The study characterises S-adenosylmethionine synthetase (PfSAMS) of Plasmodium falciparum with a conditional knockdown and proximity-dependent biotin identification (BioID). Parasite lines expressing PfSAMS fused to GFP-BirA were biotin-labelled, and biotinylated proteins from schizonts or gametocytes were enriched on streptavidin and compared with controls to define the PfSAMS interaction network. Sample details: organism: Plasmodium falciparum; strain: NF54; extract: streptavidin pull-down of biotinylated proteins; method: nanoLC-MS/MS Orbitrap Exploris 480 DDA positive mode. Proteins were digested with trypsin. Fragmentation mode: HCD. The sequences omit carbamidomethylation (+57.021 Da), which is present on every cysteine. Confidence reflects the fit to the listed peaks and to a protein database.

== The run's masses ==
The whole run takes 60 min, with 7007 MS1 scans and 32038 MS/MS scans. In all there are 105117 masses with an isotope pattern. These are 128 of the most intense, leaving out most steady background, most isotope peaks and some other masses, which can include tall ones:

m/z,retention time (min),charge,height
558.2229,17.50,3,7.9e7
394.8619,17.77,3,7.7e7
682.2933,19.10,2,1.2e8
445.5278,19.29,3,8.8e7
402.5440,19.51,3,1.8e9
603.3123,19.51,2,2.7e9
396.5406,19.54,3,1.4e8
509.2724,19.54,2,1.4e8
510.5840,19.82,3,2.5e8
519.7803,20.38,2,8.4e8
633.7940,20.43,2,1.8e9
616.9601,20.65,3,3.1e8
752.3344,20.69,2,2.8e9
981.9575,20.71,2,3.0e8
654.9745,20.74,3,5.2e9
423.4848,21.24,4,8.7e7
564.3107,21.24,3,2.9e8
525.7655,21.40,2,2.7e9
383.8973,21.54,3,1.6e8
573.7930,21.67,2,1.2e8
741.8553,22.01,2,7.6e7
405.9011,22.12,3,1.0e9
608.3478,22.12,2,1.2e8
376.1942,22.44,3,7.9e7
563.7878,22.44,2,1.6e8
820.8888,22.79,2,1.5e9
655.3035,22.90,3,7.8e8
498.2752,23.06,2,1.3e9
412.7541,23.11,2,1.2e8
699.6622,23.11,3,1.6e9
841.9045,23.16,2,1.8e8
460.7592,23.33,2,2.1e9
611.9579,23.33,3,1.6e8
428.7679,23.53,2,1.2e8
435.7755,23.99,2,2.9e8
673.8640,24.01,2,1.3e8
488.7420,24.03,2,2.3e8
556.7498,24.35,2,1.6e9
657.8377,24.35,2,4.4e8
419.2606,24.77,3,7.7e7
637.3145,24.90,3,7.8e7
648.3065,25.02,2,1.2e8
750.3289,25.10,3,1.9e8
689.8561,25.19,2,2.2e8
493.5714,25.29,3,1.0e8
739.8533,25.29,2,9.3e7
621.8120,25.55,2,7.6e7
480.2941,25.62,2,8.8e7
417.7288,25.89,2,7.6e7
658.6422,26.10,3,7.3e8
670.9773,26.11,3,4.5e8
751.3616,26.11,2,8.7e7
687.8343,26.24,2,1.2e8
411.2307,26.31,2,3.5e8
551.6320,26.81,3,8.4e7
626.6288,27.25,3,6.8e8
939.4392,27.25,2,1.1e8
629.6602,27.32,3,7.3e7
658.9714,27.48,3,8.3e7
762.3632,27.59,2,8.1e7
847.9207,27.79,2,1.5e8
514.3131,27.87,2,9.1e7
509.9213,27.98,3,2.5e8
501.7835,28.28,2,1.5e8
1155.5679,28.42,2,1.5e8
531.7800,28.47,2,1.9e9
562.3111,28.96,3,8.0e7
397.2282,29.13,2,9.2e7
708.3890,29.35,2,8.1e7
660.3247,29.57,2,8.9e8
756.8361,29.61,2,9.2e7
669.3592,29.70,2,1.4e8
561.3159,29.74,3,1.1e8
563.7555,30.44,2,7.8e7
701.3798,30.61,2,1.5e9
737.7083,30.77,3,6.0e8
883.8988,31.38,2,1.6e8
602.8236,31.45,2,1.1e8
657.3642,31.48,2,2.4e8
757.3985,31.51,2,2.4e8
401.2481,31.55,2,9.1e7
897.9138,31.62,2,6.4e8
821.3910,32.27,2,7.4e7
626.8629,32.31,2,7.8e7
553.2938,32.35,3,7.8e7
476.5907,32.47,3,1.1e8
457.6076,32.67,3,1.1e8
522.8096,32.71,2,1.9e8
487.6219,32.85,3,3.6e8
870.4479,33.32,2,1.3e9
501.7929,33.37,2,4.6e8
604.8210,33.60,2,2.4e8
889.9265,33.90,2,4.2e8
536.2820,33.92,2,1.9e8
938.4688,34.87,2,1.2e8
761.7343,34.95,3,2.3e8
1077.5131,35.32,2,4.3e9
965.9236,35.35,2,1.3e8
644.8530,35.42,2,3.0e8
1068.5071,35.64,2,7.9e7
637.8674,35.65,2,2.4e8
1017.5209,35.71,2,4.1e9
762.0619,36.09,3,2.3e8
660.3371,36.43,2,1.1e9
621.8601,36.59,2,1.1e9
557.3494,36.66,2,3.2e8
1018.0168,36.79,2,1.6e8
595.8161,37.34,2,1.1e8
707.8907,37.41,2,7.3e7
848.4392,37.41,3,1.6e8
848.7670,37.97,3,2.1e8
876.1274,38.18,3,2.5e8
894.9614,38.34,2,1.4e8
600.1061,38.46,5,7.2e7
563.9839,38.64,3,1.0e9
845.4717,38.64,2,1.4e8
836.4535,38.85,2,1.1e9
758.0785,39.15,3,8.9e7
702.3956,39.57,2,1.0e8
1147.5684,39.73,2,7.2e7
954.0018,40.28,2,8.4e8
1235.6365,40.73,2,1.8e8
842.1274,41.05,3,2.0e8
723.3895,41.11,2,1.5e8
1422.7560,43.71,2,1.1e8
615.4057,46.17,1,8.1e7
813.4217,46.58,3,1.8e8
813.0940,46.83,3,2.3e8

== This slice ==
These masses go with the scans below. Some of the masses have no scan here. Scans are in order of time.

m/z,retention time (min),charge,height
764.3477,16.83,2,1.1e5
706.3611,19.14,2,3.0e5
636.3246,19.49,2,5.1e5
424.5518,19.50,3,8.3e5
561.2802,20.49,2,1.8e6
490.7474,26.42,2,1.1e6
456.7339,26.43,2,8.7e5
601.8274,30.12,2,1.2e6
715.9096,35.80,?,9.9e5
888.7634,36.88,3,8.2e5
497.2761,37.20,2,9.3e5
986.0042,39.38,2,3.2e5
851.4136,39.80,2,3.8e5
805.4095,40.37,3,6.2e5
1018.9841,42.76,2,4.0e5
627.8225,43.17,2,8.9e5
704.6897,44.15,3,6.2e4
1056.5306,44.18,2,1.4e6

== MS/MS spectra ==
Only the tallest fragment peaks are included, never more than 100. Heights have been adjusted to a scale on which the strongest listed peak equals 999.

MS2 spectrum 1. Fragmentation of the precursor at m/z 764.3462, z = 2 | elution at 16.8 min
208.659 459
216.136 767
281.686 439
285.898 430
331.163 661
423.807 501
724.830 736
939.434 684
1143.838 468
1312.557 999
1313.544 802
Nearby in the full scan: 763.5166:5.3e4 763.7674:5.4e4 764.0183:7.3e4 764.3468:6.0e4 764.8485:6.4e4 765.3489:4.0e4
Proposed sequence: SKDEEYTDGLNEK
Confidence: fairly confident, 90%
Ion assignments: [(939.434, "y8"), (1312.557, "y11"), (216.136, "b2"), (331.163, "b3")]

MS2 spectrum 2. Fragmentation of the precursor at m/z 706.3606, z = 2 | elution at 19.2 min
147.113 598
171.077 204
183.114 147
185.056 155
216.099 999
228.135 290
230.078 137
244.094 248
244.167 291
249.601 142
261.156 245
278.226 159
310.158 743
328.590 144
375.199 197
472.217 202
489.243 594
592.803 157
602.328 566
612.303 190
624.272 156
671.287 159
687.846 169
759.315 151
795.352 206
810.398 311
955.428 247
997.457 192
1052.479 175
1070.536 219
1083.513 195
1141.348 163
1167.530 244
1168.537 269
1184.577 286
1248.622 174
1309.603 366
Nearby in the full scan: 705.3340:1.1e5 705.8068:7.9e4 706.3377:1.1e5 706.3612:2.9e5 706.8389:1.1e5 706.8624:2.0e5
Proposed sequence: INNNK[Biotin]INNNK
Confidence: fairly confident, 90%
Ion assignments: [(147.113, "y1"), (261.156, "y2"), (375.199, "y3"), (489.243, "y4"), (602.328, "y5"), (1070.536, "y7"), (1184.577, "y8"), (592.803, "y8++"), (228.135, "b2"), (810.398, "b5"), (472.217, "y4-NH3")]

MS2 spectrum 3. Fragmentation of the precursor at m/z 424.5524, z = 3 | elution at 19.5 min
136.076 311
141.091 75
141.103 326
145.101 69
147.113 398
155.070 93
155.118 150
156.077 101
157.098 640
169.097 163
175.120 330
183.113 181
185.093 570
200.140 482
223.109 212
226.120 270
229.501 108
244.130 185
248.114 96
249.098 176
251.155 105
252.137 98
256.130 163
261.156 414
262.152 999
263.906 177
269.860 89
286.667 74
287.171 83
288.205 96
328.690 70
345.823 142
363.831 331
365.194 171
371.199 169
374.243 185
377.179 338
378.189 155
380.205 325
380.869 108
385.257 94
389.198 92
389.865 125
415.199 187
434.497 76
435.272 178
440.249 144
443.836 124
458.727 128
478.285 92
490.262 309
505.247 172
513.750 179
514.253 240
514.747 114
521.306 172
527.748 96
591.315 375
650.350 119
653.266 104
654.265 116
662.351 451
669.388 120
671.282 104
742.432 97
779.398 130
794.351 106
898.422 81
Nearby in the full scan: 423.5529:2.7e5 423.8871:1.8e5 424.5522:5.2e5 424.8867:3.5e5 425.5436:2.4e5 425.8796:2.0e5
Proposed sequence: NIQHEEFLNK
Confidence: confident, 99%
Ion assignments: [(147.113, "y1"), (261.156, "y2"), (374.243, "y3"), (521.306, "y4"), (650.350, "y5"), (779.398, "y6"), (458.727, "y7++"), (898.422, "b7"), (244.130, "y2-NH3"), (513.750, "y8-H2O++"), (514.253, "y8-NH3++"), (200.140, "a2")]

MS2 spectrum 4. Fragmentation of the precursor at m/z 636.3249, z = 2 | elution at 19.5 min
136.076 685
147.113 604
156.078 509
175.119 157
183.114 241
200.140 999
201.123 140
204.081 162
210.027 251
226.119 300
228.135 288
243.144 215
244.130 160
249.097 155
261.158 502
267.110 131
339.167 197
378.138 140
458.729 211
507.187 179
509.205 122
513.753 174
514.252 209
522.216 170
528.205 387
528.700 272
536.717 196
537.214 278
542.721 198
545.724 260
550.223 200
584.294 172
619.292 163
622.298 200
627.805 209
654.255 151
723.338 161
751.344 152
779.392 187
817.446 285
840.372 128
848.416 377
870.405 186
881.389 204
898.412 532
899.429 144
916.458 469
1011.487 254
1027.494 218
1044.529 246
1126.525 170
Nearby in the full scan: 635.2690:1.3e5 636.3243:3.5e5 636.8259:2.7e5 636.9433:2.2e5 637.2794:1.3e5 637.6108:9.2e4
The same neutral mass as scan 3, at another charge and at about the same time. The peaks in common include that scan's b7, y1, y2, y6 and y7++.
Proposed sequence: NIQHEEFLNK
Confidence: confident, 99%
Ion assignments: [(147.113, "y1"), (261.158, "y2"), (779.392, "y6"), (916.458, "y7"), (458.729, "y7++"), (1044.529, "y8"), (228.135, "b2"), (622.298, "b5"), (751.344, "b6"), (898.412, "b7"), (1011.487, "b8"), (243.144, "y2-H2O"), (244.130, "y2-NH3"), (899.429, "y7-NH3"), (1027.494, "y8-NH3"), (513.753, "y8-H2O++"), (514.252, "y8-NH3++"), (339.167, "b3-NH3"), (881.389, "b7-NH3"), (200.140, "a2"), (627.805, "precursor-NH3++"), (249.097, "int. HE-H2O"), (267.110, "int. HE")]

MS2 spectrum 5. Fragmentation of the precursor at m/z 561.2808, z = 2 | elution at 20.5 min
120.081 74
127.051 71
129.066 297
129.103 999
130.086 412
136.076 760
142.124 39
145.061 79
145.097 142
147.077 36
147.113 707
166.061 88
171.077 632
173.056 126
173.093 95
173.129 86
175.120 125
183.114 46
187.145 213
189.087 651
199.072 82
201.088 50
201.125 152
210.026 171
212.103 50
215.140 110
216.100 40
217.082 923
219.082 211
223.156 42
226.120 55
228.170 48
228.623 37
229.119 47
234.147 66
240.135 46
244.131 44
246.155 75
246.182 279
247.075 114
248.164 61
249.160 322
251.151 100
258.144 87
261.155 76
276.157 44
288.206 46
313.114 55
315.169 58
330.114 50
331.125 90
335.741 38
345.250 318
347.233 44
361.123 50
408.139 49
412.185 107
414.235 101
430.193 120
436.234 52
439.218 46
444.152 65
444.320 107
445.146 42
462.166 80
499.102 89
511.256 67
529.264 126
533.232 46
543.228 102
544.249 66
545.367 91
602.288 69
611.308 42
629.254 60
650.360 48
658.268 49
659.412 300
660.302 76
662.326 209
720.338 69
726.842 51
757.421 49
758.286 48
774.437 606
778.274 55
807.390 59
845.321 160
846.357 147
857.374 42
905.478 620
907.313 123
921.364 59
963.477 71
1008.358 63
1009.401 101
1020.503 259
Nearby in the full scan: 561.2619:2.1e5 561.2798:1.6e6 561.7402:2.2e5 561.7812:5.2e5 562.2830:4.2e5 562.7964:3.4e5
Proposed sequence: TDMDNTVVVK
Confidence: confident, 99%
Ion assignments: [(147.113, "y1"), (246.182, "y2"), (345.250, "y3"), (444.320, "y4"), (545.367, "y5"), (659.412, "y6"), (774.437, "y7"), (905.478, "y8"), (1020.503, "y9"), (217.082, "b2"), (129.103, "y1-H2O"), (130.086, "y1-NH3"), (228.170, "y2-H2O"), (199.072, "b2-H2O"), (330.114, "b3-H2O"), (189.087, "a2"), (313.114, "int. DNT-H2O"), (315.169, "int. NTV"), (331.125, "int. DNT"), (414.235, "int. NTVV"), (430.193, "int. DNTV"), (462.166, "int. MDNT")]

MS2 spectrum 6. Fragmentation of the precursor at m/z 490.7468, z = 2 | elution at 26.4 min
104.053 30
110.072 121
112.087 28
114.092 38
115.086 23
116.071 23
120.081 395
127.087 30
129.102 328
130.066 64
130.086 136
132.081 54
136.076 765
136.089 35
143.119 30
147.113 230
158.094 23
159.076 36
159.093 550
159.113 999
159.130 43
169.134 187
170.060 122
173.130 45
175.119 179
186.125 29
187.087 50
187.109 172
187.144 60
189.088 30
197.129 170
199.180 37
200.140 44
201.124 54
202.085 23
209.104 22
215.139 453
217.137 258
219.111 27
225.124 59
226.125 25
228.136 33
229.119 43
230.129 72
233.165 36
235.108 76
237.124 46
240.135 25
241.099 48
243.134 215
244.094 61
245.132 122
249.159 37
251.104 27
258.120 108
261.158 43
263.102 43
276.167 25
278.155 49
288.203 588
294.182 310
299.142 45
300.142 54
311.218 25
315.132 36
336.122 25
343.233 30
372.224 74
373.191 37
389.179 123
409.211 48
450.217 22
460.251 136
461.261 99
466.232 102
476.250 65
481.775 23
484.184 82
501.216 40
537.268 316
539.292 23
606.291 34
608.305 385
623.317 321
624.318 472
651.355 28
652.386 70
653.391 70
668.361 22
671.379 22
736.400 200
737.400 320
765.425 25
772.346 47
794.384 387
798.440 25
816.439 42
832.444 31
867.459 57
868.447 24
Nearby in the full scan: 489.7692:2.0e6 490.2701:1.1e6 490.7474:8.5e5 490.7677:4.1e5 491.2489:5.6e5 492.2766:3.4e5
Proposed sequence: SVWAAGDFK
Confidence: confident, 99%
Ion assignments: [(147.113, "y1"), (294.182, "y2"), (409.211, "y3"), (466.232, "y4"), (537.268, "y5"), (608.305, "y6"), (794.384, "y7"), (187.109, "b2"), (373.191, "b3"), (129.102, "y1-H2O"), (130.086, "y1-NH3"), (389.179, "y7-NH3++"), (159.113, "a2"), (244.094, "int. AGD"), (315.132, "int. AAGD"), (120.081, "imm F"), (159.093, "imm W")]

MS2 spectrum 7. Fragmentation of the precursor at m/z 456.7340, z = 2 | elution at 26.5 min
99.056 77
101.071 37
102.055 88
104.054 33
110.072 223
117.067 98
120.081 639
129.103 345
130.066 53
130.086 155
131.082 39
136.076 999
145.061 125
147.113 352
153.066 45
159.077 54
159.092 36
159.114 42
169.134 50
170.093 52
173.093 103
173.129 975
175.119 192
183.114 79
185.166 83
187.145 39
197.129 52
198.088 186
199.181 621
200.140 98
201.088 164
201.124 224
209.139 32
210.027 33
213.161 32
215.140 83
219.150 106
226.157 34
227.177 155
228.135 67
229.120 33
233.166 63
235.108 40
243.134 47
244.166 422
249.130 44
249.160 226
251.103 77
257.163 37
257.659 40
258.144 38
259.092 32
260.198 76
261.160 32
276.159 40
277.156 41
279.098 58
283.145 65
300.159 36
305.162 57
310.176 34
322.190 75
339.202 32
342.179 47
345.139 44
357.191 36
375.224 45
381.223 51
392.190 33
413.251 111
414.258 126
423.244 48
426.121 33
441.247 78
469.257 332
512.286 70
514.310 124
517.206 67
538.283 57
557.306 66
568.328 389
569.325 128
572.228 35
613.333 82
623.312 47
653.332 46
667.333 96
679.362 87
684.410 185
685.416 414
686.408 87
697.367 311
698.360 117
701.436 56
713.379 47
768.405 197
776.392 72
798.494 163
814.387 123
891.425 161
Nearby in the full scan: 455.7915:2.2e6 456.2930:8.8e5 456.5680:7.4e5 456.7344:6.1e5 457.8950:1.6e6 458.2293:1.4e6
Proposed sequence: GSAEVFFR
Confidence: confident, 99%
Ion assignments: [(175.119, "y1"), (322.190, "y2"), (469.257, "y3"), (568.328, "y4"), (697.367, "y5"), (768.405, "y6"), (145.061, "b2"), (345.139, "b4"), (305.162, "y2-NH3"), (679.362, "y5-H2O"), (198.088, "b3-H2O"), (117.067, "a2"), (102.055, "imm E"), (120.081, "imm F")]

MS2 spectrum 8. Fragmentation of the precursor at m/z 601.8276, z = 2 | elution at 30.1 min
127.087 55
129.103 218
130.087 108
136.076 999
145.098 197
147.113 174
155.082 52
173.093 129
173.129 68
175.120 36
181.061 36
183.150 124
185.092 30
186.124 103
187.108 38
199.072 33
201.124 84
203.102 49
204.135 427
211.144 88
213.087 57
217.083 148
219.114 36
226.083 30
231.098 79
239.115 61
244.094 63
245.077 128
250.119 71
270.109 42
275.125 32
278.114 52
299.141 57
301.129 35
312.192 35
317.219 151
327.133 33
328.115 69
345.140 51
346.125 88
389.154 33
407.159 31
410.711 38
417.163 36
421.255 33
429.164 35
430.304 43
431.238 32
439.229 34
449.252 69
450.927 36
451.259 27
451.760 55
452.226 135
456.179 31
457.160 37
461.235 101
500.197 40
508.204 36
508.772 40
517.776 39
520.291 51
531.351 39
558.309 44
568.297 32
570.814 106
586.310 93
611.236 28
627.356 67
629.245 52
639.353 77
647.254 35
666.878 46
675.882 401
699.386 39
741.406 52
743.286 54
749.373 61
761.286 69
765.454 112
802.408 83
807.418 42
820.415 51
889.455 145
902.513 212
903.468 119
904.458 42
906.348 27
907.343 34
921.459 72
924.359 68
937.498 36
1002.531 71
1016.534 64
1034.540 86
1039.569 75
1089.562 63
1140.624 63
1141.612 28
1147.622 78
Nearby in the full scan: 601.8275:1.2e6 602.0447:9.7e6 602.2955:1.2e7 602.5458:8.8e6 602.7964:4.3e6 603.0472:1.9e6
Proposed sequence: LSLSYSIYTR
Confidence: confident, 99%
Ion assignments: [(175.120, "y1"), (439.229, "y3"), (639.353, "y5"), (802.408, "y6"), (889.455, "y7"), (1002.531, "y8"), (1089.562, "y9"), (201.124, "b2"), (173.129, "a2"), (136.076, "imm Y")]

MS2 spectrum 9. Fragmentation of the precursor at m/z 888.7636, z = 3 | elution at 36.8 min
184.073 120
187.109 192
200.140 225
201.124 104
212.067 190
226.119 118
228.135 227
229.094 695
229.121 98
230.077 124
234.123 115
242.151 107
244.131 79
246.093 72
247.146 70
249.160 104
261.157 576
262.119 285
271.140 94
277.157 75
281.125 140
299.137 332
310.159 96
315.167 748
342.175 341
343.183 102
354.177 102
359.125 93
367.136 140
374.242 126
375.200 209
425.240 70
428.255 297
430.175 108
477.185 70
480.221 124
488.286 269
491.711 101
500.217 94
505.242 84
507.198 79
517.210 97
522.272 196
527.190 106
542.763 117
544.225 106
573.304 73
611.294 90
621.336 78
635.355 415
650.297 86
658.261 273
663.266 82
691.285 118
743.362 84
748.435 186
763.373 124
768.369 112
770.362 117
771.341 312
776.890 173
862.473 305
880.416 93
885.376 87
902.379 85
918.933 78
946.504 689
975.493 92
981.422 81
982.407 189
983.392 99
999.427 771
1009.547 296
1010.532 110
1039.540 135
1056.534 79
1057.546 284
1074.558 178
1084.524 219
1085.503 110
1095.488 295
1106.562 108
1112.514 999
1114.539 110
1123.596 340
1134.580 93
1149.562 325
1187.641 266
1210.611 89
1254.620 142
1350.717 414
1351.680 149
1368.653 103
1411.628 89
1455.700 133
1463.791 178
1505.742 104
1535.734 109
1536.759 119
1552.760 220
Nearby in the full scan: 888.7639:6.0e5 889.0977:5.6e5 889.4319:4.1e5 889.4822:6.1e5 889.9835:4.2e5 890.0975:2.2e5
Proposed sequence: NNIYQHNDIPSNMNFNIFNINK
Confidence: confident, 99%
Ion assignments: [(261.157, "y2"), (374.242, "y3"), (488.286, "y4"), (635.355, "y5"), (748.435, "y6"), (862.473, "y7"), (1009.547, "y8"), (1123.596, "y9"), (1254.620, "y10"), (1368.653, "y11"), (1455.700, "y12"), (1552.760, "y13"), (776.890, "y13++"), (229.094, "b2"), (342.175, "b3"), (505.242, "b4"), (770.362, "b6"), (999.427, "b8"), (500.217, "b8++"), (1112.514, "b9"), (771.341, "b13++"), (244.131, "y2-NH3"), (1106.562, "y9-NH3"), (1535.734, "y13-NH3"), (768.369, "y13-NH3++"), (212.067, "b2-NH3"), (981.422, "b8-H2O"), (982.407, "b8-NH3"), (491.711, "b8-NH3++"), (1095.488, "b9-NH3"), (1084.524, "a9"), (200.140, "int. NI-CO"), (201.124, "int. DI-CO"), (228.135, "int. NI"), (229.121, "int. DI"), (230.077, "int. ND"), (234.123, "int. NF-CO"), (246.093, "int. NM"), (249.160, "int. IY-CO"), (262.119, "int. NF"), (277.157, "int. IY"), (281.125, "int. PSN-H2O"), (299.137, "int. PSN"), (367.136, "int. HND"), (430.175, "int. PSNM"), (480.221, "int. HNDI"), (691.285, "int. PSNMNF")]
Apparently also in the isolation window: SVQIYIQPDIVFNNK (2+), giving b2 187.109, b3 315.167, y3 375.200, y4 522.272, y5 621.336, y8 946.504, y9 1074.558, y10 1187.641, y12 1463.791

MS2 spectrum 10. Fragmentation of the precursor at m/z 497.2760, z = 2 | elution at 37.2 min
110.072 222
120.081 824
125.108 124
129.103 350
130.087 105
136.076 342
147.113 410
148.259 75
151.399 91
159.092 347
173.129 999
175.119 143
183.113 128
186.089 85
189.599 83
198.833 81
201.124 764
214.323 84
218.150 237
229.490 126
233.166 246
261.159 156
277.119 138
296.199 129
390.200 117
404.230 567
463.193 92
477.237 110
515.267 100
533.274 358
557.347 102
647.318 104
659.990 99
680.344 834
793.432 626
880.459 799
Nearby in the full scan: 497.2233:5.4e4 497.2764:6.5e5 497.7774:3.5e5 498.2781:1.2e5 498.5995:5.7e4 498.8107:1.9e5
Proposed sequence: LSLFEWAK
Confidence: confident, 99%
Ion assignments: [(147.113, "y1"), (218.150, "y2"), (404.230, "y3"), (533.274, "y4"), (680.344, "y5"), (793.432, "y6"), (880.459, "y7"), (201.124, "b2"), (129.103, "y1-H2O"), (130.087, "y1-NH3"), (515.267, "y4-H2O"), (183.113, "b2-H2O"), (296.199, "b3-H2O"), (173.129, "a2"), (233.166, "int. LF-CO"), (261.159, "int. LF"), (277.119, "int. FE"), (477.237, "int. SLFE"), (120.081, "imm F"), (159.092, "imm W")]

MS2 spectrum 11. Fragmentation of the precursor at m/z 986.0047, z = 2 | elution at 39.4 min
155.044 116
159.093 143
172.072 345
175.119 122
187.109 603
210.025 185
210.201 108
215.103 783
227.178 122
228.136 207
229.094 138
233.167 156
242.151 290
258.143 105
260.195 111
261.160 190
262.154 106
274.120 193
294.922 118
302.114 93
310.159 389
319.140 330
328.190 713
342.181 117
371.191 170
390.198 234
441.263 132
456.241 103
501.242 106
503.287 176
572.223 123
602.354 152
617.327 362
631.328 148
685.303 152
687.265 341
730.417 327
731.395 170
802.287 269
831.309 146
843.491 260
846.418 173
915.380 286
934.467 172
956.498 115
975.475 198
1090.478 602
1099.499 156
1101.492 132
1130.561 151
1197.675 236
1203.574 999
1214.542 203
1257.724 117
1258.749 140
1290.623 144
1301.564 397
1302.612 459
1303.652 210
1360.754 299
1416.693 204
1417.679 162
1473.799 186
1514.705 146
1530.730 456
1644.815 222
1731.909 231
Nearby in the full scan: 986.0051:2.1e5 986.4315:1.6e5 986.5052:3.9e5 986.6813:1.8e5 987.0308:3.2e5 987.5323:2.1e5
Proposed sequence: DVLLNNVLDEDENDLLK
Confidence: confident, 99%
Ion assignments: [(260.195, "y2"), (602.354, "y5"), (731.395, "y6"), (846.418, "y7"), (975.475, "y8"), (1090.478, "y9"), (1203.574, "y10"), (1416.693, "y12"), (1530.730, "y13"), (215.103, "b2"), (328.190, "b3"), (441.263, "b4"), (187.109, "a2")]

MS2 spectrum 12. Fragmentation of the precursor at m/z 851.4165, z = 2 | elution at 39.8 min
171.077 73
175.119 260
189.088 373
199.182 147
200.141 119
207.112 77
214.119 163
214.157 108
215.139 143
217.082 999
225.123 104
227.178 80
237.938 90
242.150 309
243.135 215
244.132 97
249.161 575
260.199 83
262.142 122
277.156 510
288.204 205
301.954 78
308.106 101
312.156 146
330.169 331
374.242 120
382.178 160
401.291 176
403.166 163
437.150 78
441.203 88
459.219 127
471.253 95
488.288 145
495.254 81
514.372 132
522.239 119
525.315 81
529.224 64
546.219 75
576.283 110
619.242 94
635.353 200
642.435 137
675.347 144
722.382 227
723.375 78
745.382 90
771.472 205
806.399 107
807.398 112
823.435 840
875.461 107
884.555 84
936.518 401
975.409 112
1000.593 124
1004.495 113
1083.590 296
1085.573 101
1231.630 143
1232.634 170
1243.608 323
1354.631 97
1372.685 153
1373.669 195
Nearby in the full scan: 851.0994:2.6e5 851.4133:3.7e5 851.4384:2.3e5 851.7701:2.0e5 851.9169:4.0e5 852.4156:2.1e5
Proposed sequence: SELECFITSFNNLK
Confidence: confident, 99%
Ion assignments: [(260.199, "y2"), (374.242, "y3"), (488.288, "y4"), (635.353, "y5"), (722.382, "y6"), (823.435, "y7"), (936.518, "y8"), (1083.590, "y9"), (1243.608, "y10"), (217.082, "b2"), (330.169, "b3"), (619.242, "b5"), (471.253, "y4-NH3"), (806.399, "y7-NH3"), (1354.631, "y11-H2O"), (312.156, "b3-H2O"), (441.203, "b4-H2O"), (189.088, "a2"), (215.139, "int. IT"), (225.123, "int. EL-H2O"), (243.135, "int. EL"), (308.106, "int. CF"), (403.166, "int. LEC"), (437.150, "int. ECF"), (522.239, "int. CFIT"), (807.398, "y7-NH3 13C")]

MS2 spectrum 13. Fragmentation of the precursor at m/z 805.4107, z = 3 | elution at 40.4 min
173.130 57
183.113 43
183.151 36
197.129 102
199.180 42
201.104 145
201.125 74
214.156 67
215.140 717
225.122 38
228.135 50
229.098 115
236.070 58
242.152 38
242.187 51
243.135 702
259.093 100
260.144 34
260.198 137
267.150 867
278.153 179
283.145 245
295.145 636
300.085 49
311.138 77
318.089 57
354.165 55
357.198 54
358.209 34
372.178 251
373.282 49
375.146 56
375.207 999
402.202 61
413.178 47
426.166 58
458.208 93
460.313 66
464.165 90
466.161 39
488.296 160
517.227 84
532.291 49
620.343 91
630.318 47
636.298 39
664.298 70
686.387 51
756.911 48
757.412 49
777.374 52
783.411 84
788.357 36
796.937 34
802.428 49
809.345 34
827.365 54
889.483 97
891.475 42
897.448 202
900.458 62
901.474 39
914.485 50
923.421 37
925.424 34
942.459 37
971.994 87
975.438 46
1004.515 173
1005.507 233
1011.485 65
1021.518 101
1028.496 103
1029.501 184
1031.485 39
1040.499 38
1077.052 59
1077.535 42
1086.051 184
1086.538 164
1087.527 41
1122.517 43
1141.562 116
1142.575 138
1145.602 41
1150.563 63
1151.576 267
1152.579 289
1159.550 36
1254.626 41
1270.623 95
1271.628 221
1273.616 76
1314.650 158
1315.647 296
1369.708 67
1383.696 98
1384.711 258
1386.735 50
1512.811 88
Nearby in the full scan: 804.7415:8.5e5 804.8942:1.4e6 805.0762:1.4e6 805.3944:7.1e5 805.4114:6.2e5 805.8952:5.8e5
Proposed sequence: LEEVDDSLKLELMNYCSLLK picked at isotope +2
Confidence: confident, 99%
Ion assignments: [(260.198, "y2"), (373.282, "y3"), (460.313, "y4"), (620.343, "y5"), (783.411, "y6"), (897.448, "y7"), (1028.496, "y8"), (1141.562, "y9"), (1270.623, "y10"), (1383.696, "y11"), (243.135, "b2"), (372.178, "b3"), (1029.501, "b9"), (1142.575, "b10"), (1271.628, "b11"), (1384.711, "b12"), (242.187, "y2-H2O"), (225.122, "b2-H2O"), (354.165, "b3-H2O"), (1011.485, "b9-H2O"), (1254.626, "b11-NH3"), (215.140, "a2")]

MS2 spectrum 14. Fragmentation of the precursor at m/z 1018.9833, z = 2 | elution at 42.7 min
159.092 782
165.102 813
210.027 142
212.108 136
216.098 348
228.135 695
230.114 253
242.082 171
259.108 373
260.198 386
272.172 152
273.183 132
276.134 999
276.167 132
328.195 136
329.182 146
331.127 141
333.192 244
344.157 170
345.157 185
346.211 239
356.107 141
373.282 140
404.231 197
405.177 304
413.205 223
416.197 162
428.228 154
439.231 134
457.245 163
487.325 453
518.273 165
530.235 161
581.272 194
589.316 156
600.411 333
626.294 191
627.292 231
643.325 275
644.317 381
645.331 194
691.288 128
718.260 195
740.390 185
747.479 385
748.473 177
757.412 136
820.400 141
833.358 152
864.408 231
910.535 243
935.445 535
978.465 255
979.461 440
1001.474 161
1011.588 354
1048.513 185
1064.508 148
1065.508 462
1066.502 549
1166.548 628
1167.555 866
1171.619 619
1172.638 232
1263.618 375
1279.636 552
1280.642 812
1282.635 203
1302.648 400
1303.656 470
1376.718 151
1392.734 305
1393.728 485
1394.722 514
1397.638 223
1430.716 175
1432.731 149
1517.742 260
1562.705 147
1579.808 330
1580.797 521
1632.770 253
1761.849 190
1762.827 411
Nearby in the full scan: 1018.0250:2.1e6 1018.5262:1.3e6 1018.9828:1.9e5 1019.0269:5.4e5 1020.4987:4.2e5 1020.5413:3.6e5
Proposed sequence: FQEDSQMCTYFLNILK
Confidence: confident, 99%
Ion assignments: [(260.198, "y2"), (373.282, "y3"), (487.325, "y4"), (600.411, "y5"), (747.479, "y6"), (910.535, "y7"), (1011.588, "y8"), (1171.619, "y9"), (1302.648, "y10"), (1430.716, "y11"), (1517.742, "y12"), (1632.770, "y13"), (276.134, "b2"), (405.177, "b3"), (643.325, "y10-NH3++"), (259.108, "b2-NH3"), (718.260, "b6-NH3"), (331.127, "int. DSQ"), (1303.656, "y10 13C")]
Apparently also in the isolation window: INTQWLLTSGTTEANAWK (2+), giving b2 228.135, b3 329.182, y2 333.192, y3 404.231, b4 457.245, y4 518.273, y10 1064.508

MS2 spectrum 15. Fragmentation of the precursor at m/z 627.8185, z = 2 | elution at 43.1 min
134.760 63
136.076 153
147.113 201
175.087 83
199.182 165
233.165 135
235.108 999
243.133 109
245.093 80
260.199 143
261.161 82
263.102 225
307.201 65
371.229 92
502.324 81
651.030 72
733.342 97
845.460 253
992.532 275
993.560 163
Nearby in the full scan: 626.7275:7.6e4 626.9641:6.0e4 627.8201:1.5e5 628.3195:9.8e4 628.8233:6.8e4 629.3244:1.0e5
Proposed sequence: DFFDDLIEIK
Confidence: confident, 99%
Ion assignments: [(147.113, "y1"), (260.199, "y2"), (502.324, "y4"), (845.460, "y7"), (992.532, "y8"), (263.102, "b2"), (371.229, "y3-H2O"), (245.093, "b2-H2O"), (235.108, "a2"), (243.133, "int. IE")]

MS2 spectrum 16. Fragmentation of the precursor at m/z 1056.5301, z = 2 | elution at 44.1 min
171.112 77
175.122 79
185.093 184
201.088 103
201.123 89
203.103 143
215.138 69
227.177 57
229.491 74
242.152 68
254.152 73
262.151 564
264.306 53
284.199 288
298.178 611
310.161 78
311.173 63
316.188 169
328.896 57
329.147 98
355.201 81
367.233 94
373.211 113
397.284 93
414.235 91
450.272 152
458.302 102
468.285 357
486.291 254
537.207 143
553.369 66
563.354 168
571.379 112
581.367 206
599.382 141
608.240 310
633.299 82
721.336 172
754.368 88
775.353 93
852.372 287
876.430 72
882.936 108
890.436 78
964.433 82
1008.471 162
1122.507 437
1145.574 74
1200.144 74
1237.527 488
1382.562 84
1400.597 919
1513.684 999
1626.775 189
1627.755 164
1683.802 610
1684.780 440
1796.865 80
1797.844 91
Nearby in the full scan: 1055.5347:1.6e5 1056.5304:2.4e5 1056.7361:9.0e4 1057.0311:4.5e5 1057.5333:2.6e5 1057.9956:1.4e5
Proposed sequence: TTIIGIIYDNGVMLACDSR
Confidence: confident, 99%
Ion assignments: [(175.122, "y1"), (262.151, "y2"), (537.207, "y4"), (608.240, "y5"), (721.336, "y6"), (852.372, "y7"), (1008.471, "y9"), (1122.507, "y10"), (1237.527, "y11"), (1400.597, "y12"), (1513.684, "y13"), (1626.775, "y14"), (1683.802, "y15"), (1796.865, "y16"), (203.103, "b2"), (316.188, "b3"), (486.291, "b5"), (599.382, "b6"), (1382.562, "y12-H2O"), (890.436, "y16-NH3++"), (185.093, "b2-H2O"), (298.178, "b3-H2O"), (468.285, "b5-H2O"), (581.367, "b6-H2O"), (458.302, "a5"), (571.379, "a6"), (171.112, "int. IG"), (215.138, "int. TI"), (227.177, "int. II"), (284.199, "int. IIG"), (397.284, "int. IIGI")]

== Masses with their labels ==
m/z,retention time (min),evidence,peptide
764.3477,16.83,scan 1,SKDEEYTDGLNEK
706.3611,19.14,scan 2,INNNK[Biotin]INNNK
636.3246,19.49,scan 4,NIQHEEFLNK
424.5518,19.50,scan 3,NIQHEEFLNK
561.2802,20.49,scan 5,TDMDNTVVVK
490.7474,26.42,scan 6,SVWAAGDFK
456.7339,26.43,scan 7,GSAEVFFR
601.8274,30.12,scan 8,LSLSYSIYTR
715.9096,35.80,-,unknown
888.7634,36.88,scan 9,NNIYQHNDIPSNMNFNIFNINK
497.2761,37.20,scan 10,LSLFEWAK
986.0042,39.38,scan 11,DVLLNNVLDEDENDLLK
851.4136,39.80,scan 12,SELECFITSFNNLK
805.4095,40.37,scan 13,LEEVDDSLKLELMNYCSLLK picked at isotope +2
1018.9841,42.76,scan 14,FQEDSQMCTYFLNILK
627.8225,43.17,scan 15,DFFDDLIEIK
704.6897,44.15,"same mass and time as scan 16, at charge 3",TTIIGIIYDNGVMLACDSR
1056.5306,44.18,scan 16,TTIIGIIYDNGVMLACDSR